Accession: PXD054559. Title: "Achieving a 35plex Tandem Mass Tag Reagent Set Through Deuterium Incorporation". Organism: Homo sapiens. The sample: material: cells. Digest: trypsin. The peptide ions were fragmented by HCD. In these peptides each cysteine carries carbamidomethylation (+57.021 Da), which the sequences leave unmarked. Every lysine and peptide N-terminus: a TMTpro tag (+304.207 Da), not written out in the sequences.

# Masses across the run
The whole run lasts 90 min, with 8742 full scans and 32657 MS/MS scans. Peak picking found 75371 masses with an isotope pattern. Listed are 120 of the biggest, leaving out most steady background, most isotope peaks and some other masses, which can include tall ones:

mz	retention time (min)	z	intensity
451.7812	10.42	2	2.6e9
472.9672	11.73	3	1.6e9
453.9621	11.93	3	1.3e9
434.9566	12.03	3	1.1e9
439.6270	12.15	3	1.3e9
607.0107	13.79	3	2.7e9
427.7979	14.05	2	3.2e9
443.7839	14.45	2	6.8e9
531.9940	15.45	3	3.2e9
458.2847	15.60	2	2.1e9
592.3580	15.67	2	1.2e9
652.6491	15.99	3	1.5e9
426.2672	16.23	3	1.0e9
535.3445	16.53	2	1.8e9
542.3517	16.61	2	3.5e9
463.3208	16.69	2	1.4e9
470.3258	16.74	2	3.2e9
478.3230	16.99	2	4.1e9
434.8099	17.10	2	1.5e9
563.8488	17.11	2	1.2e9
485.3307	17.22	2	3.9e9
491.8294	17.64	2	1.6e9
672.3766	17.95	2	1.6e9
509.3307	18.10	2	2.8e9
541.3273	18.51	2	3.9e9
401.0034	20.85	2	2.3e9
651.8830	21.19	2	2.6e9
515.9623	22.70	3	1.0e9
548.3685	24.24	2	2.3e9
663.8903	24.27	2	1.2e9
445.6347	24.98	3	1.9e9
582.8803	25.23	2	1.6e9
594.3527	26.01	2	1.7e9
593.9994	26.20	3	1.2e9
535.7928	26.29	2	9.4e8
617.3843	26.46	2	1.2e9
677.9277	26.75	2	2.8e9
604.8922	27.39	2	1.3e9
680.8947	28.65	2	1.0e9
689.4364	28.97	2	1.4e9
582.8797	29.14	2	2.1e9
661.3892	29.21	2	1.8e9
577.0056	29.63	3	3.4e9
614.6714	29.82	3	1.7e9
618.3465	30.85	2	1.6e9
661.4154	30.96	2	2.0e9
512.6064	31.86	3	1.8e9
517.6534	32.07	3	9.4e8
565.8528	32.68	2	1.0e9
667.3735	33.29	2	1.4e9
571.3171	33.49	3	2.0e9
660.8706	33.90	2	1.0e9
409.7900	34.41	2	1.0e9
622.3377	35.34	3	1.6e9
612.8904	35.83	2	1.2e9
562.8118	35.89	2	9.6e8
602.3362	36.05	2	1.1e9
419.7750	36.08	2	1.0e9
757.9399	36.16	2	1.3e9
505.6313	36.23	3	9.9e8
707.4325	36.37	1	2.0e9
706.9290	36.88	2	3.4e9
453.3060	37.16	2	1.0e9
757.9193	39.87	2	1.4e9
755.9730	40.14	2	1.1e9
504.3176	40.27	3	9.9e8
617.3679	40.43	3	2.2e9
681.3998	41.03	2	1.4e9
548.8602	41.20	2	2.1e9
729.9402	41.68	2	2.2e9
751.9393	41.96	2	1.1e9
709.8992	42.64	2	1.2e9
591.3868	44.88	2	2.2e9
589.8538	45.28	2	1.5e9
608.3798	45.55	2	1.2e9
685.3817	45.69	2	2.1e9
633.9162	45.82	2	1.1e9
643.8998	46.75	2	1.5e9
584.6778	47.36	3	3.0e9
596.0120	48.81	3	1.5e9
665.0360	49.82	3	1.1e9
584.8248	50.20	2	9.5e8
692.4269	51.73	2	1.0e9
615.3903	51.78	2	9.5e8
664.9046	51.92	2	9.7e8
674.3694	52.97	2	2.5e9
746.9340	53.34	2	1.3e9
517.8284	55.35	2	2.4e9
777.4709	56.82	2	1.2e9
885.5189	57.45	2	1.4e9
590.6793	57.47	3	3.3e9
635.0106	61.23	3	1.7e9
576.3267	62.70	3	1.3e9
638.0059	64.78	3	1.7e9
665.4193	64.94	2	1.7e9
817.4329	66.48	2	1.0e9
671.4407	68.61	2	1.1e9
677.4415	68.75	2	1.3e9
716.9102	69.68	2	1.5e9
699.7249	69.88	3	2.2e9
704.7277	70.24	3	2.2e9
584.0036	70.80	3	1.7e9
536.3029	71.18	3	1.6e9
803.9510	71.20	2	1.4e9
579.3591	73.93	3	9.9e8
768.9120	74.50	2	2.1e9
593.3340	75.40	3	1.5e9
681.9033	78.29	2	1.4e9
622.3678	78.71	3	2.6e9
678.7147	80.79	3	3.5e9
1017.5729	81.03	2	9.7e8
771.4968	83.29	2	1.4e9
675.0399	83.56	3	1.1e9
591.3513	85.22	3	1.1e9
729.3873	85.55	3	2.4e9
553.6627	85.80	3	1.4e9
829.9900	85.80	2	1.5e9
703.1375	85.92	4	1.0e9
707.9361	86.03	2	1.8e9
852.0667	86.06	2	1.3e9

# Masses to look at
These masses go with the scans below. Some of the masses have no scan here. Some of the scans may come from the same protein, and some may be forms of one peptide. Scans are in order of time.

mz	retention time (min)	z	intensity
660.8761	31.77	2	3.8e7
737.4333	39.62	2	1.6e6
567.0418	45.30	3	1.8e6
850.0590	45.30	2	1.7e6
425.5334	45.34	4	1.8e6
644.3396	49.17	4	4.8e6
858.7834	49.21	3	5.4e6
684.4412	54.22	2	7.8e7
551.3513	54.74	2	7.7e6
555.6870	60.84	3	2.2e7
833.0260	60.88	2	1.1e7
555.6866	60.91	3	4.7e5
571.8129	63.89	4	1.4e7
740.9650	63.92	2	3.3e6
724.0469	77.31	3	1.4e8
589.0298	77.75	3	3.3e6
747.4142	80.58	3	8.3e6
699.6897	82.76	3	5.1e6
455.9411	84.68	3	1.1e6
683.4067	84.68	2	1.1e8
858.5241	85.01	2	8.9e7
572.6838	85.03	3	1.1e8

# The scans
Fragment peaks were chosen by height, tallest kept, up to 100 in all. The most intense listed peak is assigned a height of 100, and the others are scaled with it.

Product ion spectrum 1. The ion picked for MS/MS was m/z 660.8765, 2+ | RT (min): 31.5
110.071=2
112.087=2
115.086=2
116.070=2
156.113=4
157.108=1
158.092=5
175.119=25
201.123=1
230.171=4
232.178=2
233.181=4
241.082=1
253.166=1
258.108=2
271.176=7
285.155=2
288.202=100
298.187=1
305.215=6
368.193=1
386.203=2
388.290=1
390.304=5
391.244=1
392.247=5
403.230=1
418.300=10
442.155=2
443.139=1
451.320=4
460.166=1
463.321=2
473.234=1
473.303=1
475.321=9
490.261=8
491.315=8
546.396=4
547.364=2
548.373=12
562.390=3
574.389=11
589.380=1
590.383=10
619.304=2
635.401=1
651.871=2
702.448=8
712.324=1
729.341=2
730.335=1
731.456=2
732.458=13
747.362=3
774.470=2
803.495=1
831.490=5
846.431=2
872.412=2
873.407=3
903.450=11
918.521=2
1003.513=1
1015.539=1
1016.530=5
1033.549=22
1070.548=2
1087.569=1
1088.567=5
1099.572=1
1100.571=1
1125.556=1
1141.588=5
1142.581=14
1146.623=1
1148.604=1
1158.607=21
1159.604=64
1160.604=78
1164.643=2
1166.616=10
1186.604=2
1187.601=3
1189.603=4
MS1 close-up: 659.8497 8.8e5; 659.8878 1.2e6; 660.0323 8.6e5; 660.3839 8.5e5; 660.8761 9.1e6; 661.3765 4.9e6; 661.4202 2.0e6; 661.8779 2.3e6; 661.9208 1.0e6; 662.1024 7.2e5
Matched peaks: {"288.202": "y2", "175.119": "y1", "1033.549": "b7", "574.389": "b3", "903.450": "y8", "418.300": "b1", "475.321": "b2", "490.261": "y4", "702.448": "b4", "271.176": "y2-17", "305.215": "tag ion", "158.092": "y1-17", "831.490": "b5", "390.304": "a1", "1016.530": "b7-17", "546.396": "a3", "747.362": "y6", "258.108": "int. QE", "112.087": "immonium R-17", "386.203": "y3-17", "285.155": "int. GVQ", "846.431": "y7", "918.521": "b6", "619.304": "y5", "651.871": "parent-18^2+", "1015.539": "b7-18", "1146.623": "b8", "730.335": "y6-17", "460.166": "int. QESD", "403.230": "y3", "473.234": "y4-17", "157.108": "y1-18", "803.495": "a5"}
Candidate: LGVQESDLR (99%)
From: NACHT, LRR and PYD domains-containing protein 2 (NLRP2, Q9NX02) (or a close relative)

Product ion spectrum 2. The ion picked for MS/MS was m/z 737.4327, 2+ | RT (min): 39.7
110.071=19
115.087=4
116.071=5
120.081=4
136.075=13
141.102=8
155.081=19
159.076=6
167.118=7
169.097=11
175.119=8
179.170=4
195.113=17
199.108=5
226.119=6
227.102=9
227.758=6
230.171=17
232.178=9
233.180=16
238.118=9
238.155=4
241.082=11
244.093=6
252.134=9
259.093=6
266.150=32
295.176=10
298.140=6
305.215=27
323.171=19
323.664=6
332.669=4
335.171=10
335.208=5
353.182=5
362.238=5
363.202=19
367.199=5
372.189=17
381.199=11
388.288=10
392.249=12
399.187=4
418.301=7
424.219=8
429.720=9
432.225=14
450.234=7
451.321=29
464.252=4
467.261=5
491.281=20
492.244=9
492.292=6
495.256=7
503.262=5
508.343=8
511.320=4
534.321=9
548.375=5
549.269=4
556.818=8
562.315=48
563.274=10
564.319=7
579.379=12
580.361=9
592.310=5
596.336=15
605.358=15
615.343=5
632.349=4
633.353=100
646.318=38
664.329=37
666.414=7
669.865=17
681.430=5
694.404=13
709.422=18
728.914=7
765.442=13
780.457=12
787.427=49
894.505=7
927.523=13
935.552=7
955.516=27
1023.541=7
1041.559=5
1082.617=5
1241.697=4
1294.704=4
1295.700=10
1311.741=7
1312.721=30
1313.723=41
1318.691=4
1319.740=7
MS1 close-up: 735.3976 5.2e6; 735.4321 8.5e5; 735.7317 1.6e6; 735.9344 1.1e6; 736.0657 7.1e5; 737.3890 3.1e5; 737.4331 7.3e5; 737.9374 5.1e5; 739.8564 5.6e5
Matched peaks: {"451.321": "y1", "305.215": "tag ion", "709.422": "b4", "596.336": "b3", "694.404": "y3", "765.442": "y4", "392.249": "b1", "780.457": "b5", "580.361": "y2", "894.505": "b6", "1023.541": "b7", "728.914": "parent-17^2+", "935.552": "y6", "681.430": "a4", "1082.617": "y7", "120.081": "immonium F", "511.320": "a2"}
Candidate: SFGLANEK (90%)
From: NACHT, LRR and PYD domains-containing protein 2 (NLRP2, Q9NX02)

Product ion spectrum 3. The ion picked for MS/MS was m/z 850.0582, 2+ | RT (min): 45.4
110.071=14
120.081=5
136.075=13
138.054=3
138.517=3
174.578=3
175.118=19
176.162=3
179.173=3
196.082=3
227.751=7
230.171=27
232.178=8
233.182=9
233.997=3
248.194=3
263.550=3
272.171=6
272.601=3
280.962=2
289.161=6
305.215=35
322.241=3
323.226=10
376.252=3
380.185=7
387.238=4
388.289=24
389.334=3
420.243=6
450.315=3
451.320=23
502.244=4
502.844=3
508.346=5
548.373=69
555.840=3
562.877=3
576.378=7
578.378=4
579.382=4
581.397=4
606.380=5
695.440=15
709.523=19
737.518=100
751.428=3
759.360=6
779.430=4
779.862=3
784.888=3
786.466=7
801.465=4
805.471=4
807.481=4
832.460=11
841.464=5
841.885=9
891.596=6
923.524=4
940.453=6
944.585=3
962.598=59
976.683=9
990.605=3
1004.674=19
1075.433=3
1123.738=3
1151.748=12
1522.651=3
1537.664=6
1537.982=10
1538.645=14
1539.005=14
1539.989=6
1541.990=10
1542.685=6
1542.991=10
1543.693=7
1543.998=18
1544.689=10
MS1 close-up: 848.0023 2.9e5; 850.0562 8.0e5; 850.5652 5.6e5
Matched peaks: {"737.518": "b1", "548.373": "y2", "962.598": "y6", "305.215": "tag ion", "451.320": "y1", "709.523": "a1", "1004.674": "b4", "695.440": "y3", "1151.748": "b5", "976.683": "a4", "576.378": "b5^2+", "891.596": "b3", "120.081": "immonium F", "502.844": "b4^2+"}
Candidate: KPGIFPK (85%)
From: La-related protein 7 (LARP7, Q4G0J3)

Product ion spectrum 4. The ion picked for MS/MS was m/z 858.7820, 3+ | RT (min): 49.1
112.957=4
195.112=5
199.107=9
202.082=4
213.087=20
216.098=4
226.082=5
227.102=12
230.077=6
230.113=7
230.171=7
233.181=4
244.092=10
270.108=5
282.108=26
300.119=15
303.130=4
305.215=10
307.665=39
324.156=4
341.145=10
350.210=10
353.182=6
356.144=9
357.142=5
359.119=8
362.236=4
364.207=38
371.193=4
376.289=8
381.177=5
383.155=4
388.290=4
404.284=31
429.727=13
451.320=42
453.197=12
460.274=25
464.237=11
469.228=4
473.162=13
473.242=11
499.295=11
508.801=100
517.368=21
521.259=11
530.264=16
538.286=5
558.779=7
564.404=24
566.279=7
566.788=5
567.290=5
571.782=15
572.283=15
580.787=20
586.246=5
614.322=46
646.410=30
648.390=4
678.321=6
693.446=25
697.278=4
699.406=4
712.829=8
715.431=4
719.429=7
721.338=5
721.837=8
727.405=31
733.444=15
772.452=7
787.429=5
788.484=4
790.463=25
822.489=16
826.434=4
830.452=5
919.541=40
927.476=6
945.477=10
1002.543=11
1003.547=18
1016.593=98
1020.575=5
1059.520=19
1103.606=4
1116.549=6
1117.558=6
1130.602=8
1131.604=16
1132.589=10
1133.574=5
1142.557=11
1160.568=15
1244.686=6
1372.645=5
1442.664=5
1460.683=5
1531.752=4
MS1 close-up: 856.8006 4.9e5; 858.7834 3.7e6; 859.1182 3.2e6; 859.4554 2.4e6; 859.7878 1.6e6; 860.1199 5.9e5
Matched peaks: {"508.801": "y6^2+", "1016.593": "y6", "614.322": "b3", "451.320": "y1", "919.541": "y5", "307.665": "b3^2+", "364.207": "b4^2+", "727.405": "b4", "282.108": "int. PDS-18", "693.446": "y3", "460.274": "y5^2+", "564.404": "y2", "213.087": "int. PD", "580.787": "b8^2+", "1059.520": "b7", "822.489": "y4", "530.264": "b7^2+", "572.283": "b8-18^2+ iso1", "1160.568": "b8", "571.782": "b8-18^2+", "300.119": "int. PDS", "429.727": "b5^2+", "453.197": "int. PPEE", "227.102": "int. PE", "499.295": "b2", "464.237": "b6-18^2+", "521.259": "b7-18^2+", "473.242": "b6^2+", "1142.557": "b8-18", "945.477": "b6", "305.215": "tag ion", "356.144": "int. PEE", "199.107": "int. TP", "721.837": "b11-18^2+ iso1", "566.279": "int. PPEEL", "678.321": "b10-17^2+", "927.476": "b6-18", "1442.664": "b11-17", "195.112": "int. PP", "721.338": "b11-18^2+", "1372.645": "b10", "303.130": "int. SNT", "362.236": "b1", "216.098": "int. NT", "469.228": "int. PEEL", "324.156": "int. PPE", "202.082": "int. SN", "699.406": "a4"}
Candidate: GHDLMSNTPDSVPPEELK (99%)
From: Aspartate--tRNA ligase, mitochondrial (DARS2, Q6PI48)

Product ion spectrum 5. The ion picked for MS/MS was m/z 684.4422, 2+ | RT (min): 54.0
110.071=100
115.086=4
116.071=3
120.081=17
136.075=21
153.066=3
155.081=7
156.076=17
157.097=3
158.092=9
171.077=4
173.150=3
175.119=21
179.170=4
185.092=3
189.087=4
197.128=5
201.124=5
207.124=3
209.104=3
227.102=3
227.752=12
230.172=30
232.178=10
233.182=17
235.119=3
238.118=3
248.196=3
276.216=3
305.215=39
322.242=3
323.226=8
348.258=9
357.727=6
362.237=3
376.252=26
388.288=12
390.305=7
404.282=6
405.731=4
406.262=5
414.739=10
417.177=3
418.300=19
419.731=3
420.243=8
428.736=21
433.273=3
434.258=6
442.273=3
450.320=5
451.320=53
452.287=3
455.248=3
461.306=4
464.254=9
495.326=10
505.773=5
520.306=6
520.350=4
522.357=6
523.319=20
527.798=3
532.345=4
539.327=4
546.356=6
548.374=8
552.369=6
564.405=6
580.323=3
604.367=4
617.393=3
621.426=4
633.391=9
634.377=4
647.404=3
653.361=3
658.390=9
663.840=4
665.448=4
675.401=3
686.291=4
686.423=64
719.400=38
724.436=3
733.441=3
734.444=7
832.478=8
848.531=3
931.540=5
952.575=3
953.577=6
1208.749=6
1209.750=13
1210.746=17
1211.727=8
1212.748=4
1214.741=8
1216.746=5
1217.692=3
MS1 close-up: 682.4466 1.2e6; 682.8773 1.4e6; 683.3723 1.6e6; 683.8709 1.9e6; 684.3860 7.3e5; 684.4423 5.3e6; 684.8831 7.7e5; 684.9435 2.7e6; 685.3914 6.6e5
Matched peaks: none
Candidate: not identified

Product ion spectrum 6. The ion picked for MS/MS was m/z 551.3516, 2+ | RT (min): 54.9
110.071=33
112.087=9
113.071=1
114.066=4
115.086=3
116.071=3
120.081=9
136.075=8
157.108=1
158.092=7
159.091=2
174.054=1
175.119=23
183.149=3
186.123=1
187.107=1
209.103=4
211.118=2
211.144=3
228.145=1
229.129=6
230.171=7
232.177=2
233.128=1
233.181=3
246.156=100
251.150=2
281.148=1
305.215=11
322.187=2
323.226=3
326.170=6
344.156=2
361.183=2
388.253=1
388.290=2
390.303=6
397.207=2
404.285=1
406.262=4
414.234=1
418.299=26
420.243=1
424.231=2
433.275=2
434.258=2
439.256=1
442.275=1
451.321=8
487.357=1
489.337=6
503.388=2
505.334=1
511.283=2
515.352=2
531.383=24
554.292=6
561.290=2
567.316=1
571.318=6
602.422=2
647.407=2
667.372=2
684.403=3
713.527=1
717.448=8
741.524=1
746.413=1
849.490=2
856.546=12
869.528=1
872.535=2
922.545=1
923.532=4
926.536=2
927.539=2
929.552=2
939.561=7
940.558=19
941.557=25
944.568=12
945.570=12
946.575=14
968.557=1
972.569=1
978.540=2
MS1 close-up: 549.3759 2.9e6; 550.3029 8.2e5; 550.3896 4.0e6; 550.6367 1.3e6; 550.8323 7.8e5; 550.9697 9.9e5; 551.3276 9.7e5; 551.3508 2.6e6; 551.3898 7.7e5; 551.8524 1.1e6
Matched peaks: {"246.156": "y2", "418.299": "b1", "531.383": "b2", "175.119": "y1", "856.546": "b5", "305.215": "tag ion", "112.087": "immonium R-17", "158.092": "y1-17", "229.129": "y2-17", "554.292": "y5-17", "571.318": "y5", "326.170": "int. PLD", "390.303": "a1", "183.149": "int. LP-28", "684.403": "y6", "211.144": "int. LP", "344.156": "y3-17", "397.207": "int. PLDA", "503.388": "a2", "361.183": "y3", "667.372": "y6-17", "157.108": "y1-18", "741.524": "b4", "439.256": "int. LPLD", "228.145": "y2-18", "713.527": "a4"}
Candidate: LLPLDAR (45%)
From: ATPase family gene 2 protein homolog B (AFG2B, Q9BVQ7), if the peptide is right

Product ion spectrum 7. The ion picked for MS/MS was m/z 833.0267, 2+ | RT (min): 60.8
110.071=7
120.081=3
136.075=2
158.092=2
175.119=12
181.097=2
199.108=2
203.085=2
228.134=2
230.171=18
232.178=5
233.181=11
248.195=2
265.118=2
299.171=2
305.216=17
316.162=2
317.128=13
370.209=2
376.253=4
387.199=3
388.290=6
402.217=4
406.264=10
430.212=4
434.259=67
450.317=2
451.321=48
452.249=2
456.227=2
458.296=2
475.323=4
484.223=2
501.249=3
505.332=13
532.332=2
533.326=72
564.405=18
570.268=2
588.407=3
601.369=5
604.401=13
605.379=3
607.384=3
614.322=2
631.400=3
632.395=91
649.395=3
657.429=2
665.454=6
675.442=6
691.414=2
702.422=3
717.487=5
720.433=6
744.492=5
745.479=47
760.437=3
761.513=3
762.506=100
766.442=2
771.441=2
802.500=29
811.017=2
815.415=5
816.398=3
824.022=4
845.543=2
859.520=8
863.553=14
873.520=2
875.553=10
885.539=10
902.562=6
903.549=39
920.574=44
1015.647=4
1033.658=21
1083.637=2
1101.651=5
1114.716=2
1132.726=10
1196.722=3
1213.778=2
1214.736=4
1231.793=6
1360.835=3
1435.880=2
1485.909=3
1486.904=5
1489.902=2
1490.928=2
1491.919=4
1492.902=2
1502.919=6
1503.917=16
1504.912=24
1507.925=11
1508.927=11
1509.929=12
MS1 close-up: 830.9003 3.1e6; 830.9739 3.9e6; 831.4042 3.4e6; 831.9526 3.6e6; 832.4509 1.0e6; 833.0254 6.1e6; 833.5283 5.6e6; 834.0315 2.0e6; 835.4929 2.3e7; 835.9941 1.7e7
Matched peaks: {"762.506": "y4", "632.395": "b3", "533.326": "b2", "434.259": "b1", "451.321": "y1", "745.479": "b4", "920.574": "y6", "903.549": "b6", "802.500": "b5", "1033.658": "y7", "564.405": "y2", "305.216": "tag ion", "863.553": "y5", "604.401": "a3", "505.332": "a2", "406.264": "a1", "875.553": "a6", "1132.726": "y8", "885.539": "b6-18", "1231.793": "y9", "902.562": "y6-18", "665.454": "y3", "1101.651": "b8", "744.492": "y4-18", "717.487": "a4", "824.022": "parent-18^2+", "1214.736": "b9", "1015.647": "y7-18", "1196.722": "b9-18", "199.108": "int. TP", "1114.716": "y8-18", "845.543": "y5-18", "1083.637": "b8-18", "181.097": "int. TP-18", "1213.778": "y9-18"}
Candidate: EVVIGTPTLK (99%)
From: ATPase family gene 2 protein homolog B (AFG2B, Q9BVQ7)

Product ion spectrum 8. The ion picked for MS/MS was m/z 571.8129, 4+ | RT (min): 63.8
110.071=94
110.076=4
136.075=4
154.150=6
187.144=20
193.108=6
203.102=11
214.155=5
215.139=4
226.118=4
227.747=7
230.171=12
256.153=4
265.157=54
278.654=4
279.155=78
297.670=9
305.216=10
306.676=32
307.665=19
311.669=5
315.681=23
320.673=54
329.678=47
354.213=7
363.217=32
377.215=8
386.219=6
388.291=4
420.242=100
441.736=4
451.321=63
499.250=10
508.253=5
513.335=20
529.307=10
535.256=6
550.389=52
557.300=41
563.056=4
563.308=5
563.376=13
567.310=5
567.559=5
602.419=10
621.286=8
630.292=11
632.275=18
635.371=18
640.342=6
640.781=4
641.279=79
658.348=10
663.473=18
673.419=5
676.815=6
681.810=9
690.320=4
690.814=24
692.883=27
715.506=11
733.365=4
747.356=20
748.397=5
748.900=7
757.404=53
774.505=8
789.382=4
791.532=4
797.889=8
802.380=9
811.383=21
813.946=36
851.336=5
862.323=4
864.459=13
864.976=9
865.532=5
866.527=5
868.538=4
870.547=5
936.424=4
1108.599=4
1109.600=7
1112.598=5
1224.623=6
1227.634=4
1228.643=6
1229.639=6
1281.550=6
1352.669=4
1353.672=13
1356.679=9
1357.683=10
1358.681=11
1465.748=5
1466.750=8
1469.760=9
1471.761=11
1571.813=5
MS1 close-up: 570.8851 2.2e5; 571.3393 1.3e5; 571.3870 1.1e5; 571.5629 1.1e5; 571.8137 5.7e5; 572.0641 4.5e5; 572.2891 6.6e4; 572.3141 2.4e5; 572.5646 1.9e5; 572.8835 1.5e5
Matched peaks: {"420.242": "b1", "110.071": "immonium H", "641.279": "b8^2+", "279.155": "b2^2+", "451.321": "y1", "320.673": "b3-18^2+", "757.404": "y10^2+", "550.389": "y2", "329.678": "b3^2+", "557.300": "b2", "813.946": "y11^2+", "692.883": "y9^2+", "690.814": "b9^2+", "811.383": "b11^2+", "747.356": "b10^2+", "187.144": "int. TL-28", "663.473": "y3", "635.371": "y8^2+", "632.275": "b8-18^2+", "658.348": "b3", "499.250": "b6-18^2+", "529.307": "a2", "305.216": "tag ion", "681.810": "b9-18^2+", "802.380": "b11-18^2+", "774.505": "y4-17", "377.215": "b4-18^2+", "748.900": "y10-17^2+", "1281.550": "b8", "386.219": "b4^2+", "640.342": "b3-18", "567.559": "parent-17^4+", "748.397": "y10-18^2+", "567.310": "parent-18^4+", "508.253": "b6^2+", "441.736": "b5-18^2+", "791.532": "y4", "215.139": "int. TL"}
Candidate: DHTLEDEDVIQIVK plus a sodium ion in place of a proton (+21.982 Da), site not determined (90%)
From: Developmentally-regulated GTP-binding protein 1 (DRG1, Q9Y295)

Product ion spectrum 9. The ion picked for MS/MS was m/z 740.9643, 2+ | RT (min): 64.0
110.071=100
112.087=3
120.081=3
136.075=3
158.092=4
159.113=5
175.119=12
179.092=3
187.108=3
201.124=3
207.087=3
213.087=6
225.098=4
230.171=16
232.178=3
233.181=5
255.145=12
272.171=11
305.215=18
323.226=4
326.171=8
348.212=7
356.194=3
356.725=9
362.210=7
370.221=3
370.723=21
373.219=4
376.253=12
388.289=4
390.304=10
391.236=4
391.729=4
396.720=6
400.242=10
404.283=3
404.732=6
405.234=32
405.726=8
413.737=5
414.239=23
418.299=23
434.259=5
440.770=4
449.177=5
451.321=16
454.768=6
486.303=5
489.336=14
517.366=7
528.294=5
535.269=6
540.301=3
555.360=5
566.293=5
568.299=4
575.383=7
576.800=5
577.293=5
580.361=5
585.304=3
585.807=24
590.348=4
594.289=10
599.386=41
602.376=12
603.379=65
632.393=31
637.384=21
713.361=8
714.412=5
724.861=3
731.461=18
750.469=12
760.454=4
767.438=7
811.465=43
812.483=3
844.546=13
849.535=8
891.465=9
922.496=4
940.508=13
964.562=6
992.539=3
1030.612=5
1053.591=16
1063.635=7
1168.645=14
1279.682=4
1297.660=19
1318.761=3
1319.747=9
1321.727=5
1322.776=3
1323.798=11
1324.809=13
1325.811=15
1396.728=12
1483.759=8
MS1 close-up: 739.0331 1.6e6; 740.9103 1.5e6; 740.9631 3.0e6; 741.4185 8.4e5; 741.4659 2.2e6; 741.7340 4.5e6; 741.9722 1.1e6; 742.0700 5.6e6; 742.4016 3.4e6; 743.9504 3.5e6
Matched peaks: {"632.393": "b3", "418.299": "b1", "637.384": "y3", "731.461": "b4", "305.215": "tag ion", "451.321": "y1", "844.546": "b5", "750.469": "y4", "390.304": "a1", "849.535": "y5", "517.366": "b2", "1063.635": "y7", "964.562": "y6", "1030.612": "b7", "580.361": "y2"}
Candidate: IVDVIGEK (99%)
From: cAMP-dependent protein kinase type II-alpha regulatory subunit (PRKAR2A, P13861)
Further peaks fit a co-eluting peptide: ALNHSVEDIEPDLLTPR (3+), giving y1 175.119, y2 272.171, y3 373.219, y4 486.303, b2 489.336, y5 599.386, b3 603.379, y6 714.412, y7 811.465, y8 940.508, y9 1053.591, y11 1297.660, y12 1396.728, y13 1483.759

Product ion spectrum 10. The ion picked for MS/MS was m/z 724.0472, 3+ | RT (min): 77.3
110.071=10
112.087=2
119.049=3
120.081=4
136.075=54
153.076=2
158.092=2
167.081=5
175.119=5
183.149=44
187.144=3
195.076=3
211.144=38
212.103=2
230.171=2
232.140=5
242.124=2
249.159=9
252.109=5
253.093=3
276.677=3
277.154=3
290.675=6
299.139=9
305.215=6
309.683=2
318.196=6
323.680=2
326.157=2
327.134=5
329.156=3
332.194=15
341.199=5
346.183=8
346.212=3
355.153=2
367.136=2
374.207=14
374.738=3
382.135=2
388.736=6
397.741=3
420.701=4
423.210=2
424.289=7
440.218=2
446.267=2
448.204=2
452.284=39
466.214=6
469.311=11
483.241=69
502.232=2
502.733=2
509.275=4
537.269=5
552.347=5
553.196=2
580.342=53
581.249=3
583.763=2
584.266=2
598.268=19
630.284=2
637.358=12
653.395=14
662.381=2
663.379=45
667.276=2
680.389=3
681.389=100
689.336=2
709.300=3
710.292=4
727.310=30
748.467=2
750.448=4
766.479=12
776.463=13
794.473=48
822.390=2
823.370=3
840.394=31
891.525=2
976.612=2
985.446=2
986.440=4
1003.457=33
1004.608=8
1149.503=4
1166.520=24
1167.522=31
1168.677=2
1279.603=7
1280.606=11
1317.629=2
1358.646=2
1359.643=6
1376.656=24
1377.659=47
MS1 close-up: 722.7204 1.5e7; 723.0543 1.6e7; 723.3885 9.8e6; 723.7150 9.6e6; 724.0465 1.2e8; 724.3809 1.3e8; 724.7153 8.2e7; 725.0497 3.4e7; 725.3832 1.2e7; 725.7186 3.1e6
Matched peaks: {"681.389": "b3", "483.241": "y4", "136.075": "immonium Y", "580.342": "b2", "794.473": "b4", "663.379": "b3-18", "183.149": "int. IP-28", "452.284": "b1", "211.144": "int. IP", "1003.457": "y8", "1167.522": "y9 iso1", "840.394": "y7", "727.310": "y6", "1376.656": "y11", "1166.520": "y9", "598.268": "y5", "374.207": "int. PLY", "653.395": "a3", "776.463": "b4-18", "766.479": "a4", "1280.606": "y10 iso1", "110.071": "immonium H", "249.159": "int. LY-28", "299.139": "int. YY-28", "346.183": "y3", "1004.608": "b6", "424.289": "a1", "1279.603": "y10", "305.215": "tag ion", "466.214": "y4-17", "232.140": "y2", "175.119": "y1", "327.134": "int. YY", "537.269": "int. PLYY", "552.347": "a2", "252.109": "int. HN", "120.081": "immonium F", "986.440": "y8-17", "420.701": "y7^2+", "1149.503": "y9-17", "709.300": "y6-18", "277.154": "int. LY", "329.156": "y3-17", "823.370": "y7-17", "253.093": "int. DH", "242.124": "y4^2+", "355.153": "y6-18^2+", "382.135": "int. EDH", "112.087": "immonium R-17", "985.446": "y8-18", "891.525": "b5", "1358.646": "y11-18", "822.390": "y7-18", "502.232": "y8^2+", "976.612": "a6", "440.218": "int. LYY", "583.763": "y9^2+", "158.092": "y1-17", "367.136": "int. DHN"}
Candidate: FQTIPLYYIEDHNGR (99%)
From: Ribosome biogenesis protein BMS1 homolog (BMS1, Q14692)

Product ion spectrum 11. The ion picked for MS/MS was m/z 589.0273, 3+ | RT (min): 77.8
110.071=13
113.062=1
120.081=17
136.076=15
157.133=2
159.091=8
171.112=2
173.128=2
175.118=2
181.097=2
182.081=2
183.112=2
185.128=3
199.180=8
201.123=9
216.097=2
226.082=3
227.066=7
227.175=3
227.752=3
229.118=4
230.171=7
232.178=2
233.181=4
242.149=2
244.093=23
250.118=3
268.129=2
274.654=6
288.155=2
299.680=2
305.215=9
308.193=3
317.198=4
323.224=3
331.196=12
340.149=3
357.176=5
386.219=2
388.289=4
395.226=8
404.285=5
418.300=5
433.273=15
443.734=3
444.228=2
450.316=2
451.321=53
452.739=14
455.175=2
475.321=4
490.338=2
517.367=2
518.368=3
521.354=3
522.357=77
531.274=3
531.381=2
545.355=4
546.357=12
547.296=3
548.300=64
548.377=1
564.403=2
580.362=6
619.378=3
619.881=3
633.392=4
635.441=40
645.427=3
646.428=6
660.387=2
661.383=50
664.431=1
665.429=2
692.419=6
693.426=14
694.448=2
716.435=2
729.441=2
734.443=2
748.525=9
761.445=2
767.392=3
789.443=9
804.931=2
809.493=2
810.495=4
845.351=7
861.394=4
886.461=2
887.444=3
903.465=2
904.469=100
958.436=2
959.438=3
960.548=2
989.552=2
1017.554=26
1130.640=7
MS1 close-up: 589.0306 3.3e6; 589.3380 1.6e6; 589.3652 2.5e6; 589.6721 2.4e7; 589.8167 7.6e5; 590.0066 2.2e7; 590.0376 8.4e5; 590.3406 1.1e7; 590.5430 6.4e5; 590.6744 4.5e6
Matched peaks: {"904.469": "b5", "522.357": "y2", "548.300": "b2", "451.321": "y1", "661.383": "b3", "635.441": "y3", "1017.554": "b6", "244.093": "int. QD", "433.273": "b1", "201.123": "int. DL-28", "305.215": "tag ion", "789.443": "b4", "748.525": "y4", "199.180": "int. LL-28", "1130.640": "b7", "357.176": "int. DLQ", "229.118": "int. DL", "633.392": "a3", "887.444": "b5-17", "227.175": "int. LL", "185.128": "int. IA", "531.274": "b2-17", "989.552": "a6", "216.097": "int. QD-28", "157.133": "int. IA-28", "242.149": "int. LQ", "761.445": "a4", "886.461": "b5-18"}
Candidate: QDLQDLLIAK (99%)
From: Cingulin-like protein 1 (CGNL1, Q0VF96)

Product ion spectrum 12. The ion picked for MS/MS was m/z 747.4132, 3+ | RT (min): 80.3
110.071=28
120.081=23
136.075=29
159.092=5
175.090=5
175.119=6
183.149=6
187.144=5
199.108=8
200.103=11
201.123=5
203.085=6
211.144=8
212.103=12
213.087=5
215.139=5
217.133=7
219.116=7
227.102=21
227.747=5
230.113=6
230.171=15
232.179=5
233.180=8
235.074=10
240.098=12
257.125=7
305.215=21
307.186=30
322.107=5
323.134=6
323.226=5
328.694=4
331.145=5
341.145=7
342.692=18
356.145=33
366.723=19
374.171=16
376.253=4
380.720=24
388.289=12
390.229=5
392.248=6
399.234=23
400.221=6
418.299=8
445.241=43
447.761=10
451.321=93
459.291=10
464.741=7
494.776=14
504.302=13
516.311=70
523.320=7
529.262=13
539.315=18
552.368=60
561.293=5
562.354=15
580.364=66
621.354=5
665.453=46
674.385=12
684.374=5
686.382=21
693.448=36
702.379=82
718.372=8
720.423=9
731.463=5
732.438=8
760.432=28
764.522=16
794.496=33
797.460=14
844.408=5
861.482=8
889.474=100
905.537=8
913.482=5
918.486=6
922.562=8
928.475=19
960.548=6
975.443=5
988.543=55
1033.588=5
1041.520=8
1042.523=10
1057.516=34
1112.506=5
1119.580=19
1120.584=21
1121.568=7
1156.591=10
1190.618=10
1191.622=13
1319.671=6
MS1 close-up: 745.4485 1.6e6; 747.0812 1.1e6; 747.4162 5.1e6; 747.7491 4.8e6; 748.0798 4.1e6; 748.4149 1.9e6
Matched peaks: {"889.474": "b6", "451.321": "y1", "516.311": "b3", "580.364": "y2", "988.543": "b7", "693.448": "y3", "794.496": "y4", "760.432": "b5", "120.081": "immonium F", "1120.584": "b8 iso1", "305.215": "tag ion", "1119.580": "b8", "374.171": "int. PFE", "562.354": "y2-18", "1191.622": "b9 iso1", "212.103": "int. GGP", "1190.618": "b9", "459.291": "b2", "732.438": "a5", "861.482": "a6", "922.562": "y5", "960.548": "a7", "331.145": "int. MAQ", "1033.588": "y6-17"}
Candidate: PGGPFEVMAQQTLEK (99%)
From: Sialate O-acetylesterase (SIAE, Q9HAT2)

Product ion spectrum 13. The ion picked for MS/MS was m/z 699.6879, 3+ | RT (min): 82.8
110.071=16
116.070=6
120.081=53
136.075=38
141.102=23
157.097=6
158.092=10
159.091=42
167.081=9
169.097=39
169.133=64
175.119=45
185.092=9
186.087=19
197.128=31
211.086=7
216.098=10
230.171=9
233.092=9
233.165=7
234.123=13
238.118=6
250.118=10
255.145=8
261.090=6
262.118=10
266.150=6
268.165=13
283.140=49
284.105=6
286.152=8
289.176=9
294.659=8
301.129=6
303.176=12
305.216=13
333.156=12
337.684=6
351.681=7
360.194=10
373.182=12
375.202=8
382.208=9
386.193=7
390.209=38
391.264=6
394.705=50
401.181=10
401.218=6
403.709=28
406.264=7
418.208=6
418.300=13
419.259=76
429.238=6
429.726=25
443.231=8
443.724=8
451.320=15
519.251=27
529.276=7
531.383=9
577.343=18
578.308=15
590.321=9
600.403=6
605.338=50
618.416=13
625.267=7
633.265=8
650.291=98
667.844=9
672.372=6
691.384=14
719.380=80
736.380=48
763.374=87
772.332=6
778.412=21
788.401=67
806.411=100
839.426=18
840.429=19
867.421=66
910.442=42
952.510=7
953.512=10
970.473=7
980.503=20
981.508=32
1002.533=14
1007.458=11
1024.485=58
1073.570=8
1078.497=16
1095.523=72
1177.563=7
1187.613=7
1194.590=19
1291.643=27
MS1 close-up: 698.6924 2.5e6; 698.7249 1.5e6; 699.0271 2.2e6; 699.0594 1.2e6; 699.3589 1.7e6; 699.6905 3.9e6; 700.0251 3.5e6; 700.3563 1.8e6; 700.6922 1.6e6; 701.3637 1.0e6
Matched peaks: {"806.411": "b4", "650.291": "y5", "763.374": "y6", "719.380": "b3", "419.259": "b1", "1095.523": "y9", "788.401": "b4-18", "169.133": "int. PV-28", "1024.485": "y8", "120.081": "immonium F", "605.338": "b2", "175.119": "y1", "910.442": "y7", "159.091": "immonium W", "390.209": "y3", "197.128": "int. PV", "1291.643": "y11", "519.251": "y4", "778.412": "a4", "186.087": "int. AN", "1194.590": "y10", "577.343": "a2", "1078.497": "y9-17", "1002.533": "b6", "691.384": "a3", "305.216": "tag ion", "268.165": "int. PVA", "234.123": "int. NF-28", "333.156": "int. ANF", "303.176": "y2", "373.182": "y3-17", "1007.458": "y8-17", "158.092": "y1-17", "262.118": "int. NF", "216.098": "int. SQ", "382.208": "int. PVAN", "185.092": "int. SP", "167.081": "int. SP-18", "1073.570": "b7", "286.152": "y2-17", "375.202": "int. NFI", "633.265": "y5-17", "1177.563": "y10-17", "529.276": "int. PVANF", "1187.613": "b8", "157.097": "int. SP-28", "261.090": "int. ME", "391.264": "a1", "301.129": "int. WN"}
Candidate: NWNSPVANFIMESQR (99%)
From: Aspartate--tRNA ligase, mitochondrial (DARS2, Q6PI48)

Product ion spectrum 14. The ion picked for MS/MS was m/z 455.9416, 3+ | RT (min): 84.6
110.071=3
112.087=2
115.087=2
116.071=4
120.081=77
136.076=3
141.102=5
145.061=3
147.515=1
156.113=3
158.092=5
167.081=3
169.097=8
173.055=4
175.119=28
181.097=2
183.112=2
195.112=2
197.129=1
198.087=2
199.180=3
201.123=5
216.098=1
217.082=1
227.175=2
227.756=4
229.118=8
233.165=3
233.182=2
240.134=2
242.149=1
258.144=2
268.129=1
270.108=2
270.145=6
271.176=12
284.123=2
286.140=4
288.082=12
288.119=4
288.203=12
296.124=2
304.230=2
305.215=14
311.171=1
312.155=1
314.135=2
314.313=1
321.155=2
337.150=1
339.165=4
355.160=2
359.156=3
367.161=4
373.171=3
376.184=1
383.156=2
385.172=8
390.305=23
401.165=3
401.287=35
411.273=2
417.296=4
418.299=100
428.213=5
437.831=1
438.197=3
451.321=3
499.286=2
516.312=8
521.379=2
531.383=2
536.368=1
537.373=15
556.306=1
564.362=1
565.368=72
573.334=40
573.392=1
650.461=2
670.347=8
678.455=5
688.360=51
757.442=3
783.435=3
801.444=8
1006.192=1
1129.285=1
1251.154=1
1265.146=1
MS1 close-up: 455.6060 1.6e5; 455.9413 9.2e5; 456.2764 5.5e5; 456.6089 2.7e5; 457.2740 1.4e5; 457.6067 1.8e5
Matched peaks: {"418.299": "b1", "120.081": "immonium F", "565.368": "b2", "688.360": "y6", "573.334": "y5", "401.287": "y3", "175.119": "y1", "390.305": "a1", "537.373": "a2", "305.215": "tag ion", "288.203": "y2", "288.082": "int. DGD", "271.176": "y2-17", "801.444": "y7", "229.118": "int. LD", "516.312": "y4", "670.347": "y6-18", "678.455": "b3", "158.092": "y1-17", "201.123": "int. LD-28", "286.140": "int. LDG", "173.055": "int. DG", "199.180": "int. IL-28", "145.061": "int. DG-28", "783.435": "y7-18", "401.165": "int. LDGD", "227.175": "int. IL", "112.087": "immonium R-17", "650.461": "a3", "499.286": "y4-17", "556.306": "y5-17", "376.184": "int. FLD"}
Candidate: LFLDGDILR (99%)
From: NACHT, LRR and PYD domains-containing protein 2 (NLRP2, Q9NX02) (or a close relative)

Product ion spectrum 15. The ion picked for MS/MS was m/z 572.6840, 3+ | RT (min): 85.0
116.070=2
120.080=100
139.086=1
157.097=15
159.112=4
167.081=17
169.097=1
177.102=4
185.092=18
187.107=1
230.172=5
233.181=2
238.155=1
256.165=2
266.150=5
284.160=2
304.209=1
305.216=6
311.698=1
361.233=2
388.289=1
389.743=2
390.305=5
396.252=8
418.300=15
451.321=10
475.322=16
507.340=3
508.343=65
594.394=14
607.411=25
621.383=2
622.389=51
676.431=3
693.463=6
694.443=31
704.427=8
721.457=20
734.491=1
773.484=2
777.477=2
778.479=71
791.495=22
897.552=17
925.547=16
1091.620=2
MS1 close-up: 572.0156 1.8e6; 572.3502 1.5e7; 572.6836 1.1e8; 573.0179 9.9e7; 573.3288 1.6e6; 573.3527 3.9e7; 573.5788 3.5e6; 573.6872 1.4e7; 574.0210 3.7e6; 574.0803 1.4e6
Matched peaks: {"120.080": "immonium F", "778.479": "b5", "508.343": "y2", "622.389": "b3", "694.443": "y4", "607.411": "y3", "791.495": "y5", "721.457": "b4", "185.092": "int. PS", "167.081": "int. PS-18", "897.552": "a6", "475.322": "b2", "925.547": "b6", "157.097": "int. VG", "418.300": "b1", "594.394": "a3", "451.321": "y1", "396.252": "y5^2+", "305.216": "tag ion", "693.463": "a4", "390.305": "a1", "266.150": "int. PSV-18", "159.112": "int. SV-28", "676.431": "y4-18", "773.484": "y5-18", "1091.620": "b8-18", "284.160": "int. PSV", "187.107": "int. SV", "304.209": "y3^2+", "169.097": "int. SV-18"}
Candidate: IGFVGFPSVGK (99%)
From: Developmentally-regulated GTP-binding protein 1 (DRG1, Q9Y295)

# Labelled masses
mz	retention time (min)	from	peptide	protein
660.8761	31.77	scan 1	LGVQESDLR	NLRP2 (or a close relative)
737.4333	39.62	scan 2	SFGLANEK	NLRP2
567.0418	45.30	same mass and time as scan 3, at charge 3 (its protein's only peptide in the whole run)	KPGIFPK	LARP7 (rests on one peptide)
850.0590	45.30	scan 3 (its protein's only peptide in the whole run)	KPGIFPK	LARP7 (rests on one peptide)
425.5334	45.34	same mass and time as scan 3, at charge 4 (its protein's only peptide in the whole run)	KPGIFPK	LARP7 (rests on one peptide)
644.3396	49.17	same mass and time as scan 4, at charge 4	GHDLMSNTPDSVPPEELK	DARS2
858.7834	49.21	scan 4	GHDLMSNTPDSVPPEELK	DARS2
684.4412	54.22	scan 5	unknown	-
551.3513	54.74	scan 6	LLPLDAR (only a guess)	AFG2B, if the peptide is right
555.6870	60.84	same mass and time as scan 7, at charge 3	EVVIGTPTLK	AFG2B
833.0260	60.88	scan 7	EVVIGTPTLK	AFG2B
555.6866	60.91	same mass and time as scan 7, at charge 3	EVVIGTPTLK	AFG2B
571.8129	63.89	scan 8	DHTLEDEDVIQIVK + a sodium ion in place of a proton (+21.982 Da) (site open)	DRG1
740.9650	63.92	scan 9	IVDVIGEK	PRKAR2A
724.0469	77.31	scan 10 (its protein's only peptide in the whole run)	FQTIPLYYIEDHNGR	BMS1 (rests on one peptide)
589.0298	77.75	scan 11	QDLQDLLIAK	CGNL1
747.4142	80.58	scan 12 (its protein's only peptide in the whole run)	PGGPFEVMAQQTLEK	SIAE (rests on one peptide)
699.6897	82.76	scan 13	NWNSPVANFIMESQR	DARS2
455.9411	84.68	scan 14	LFLDGDILR	NLRP2 (or a close relative)
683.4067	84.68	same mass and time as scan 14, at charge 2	LFLDGDILR	NLRP2 (or a close relative)
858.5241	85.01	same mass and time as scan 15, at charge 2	IGFVGFPSVGK	DRG1
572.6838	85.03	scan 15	IGFVGFPSVGK	DRG1

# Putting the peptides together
- Scans 1, 2 and 14: 3 peptides of NACHT, LRR and PYD domains-containing protein 2 (NLRP2, Q9NX02). These scans cover residues 473-490 and 557-564 of its 1062 residues. 2 of the peptides could also come from a close relative.
- Scans 4 and 13: 2 peptides of Aspartate--tRNA ligase, mitochondrial (DARS2, Q6PI48). These scans cover residues 409-423 and 610-627 of its 645 residues.
- Scans 8 and 15: 2 peptides of Developmentally-regulated GTP-binding protein 1 (DRG1, Q9Y295). These scans cover residues 67-77 and 353-366 of its 367 residues.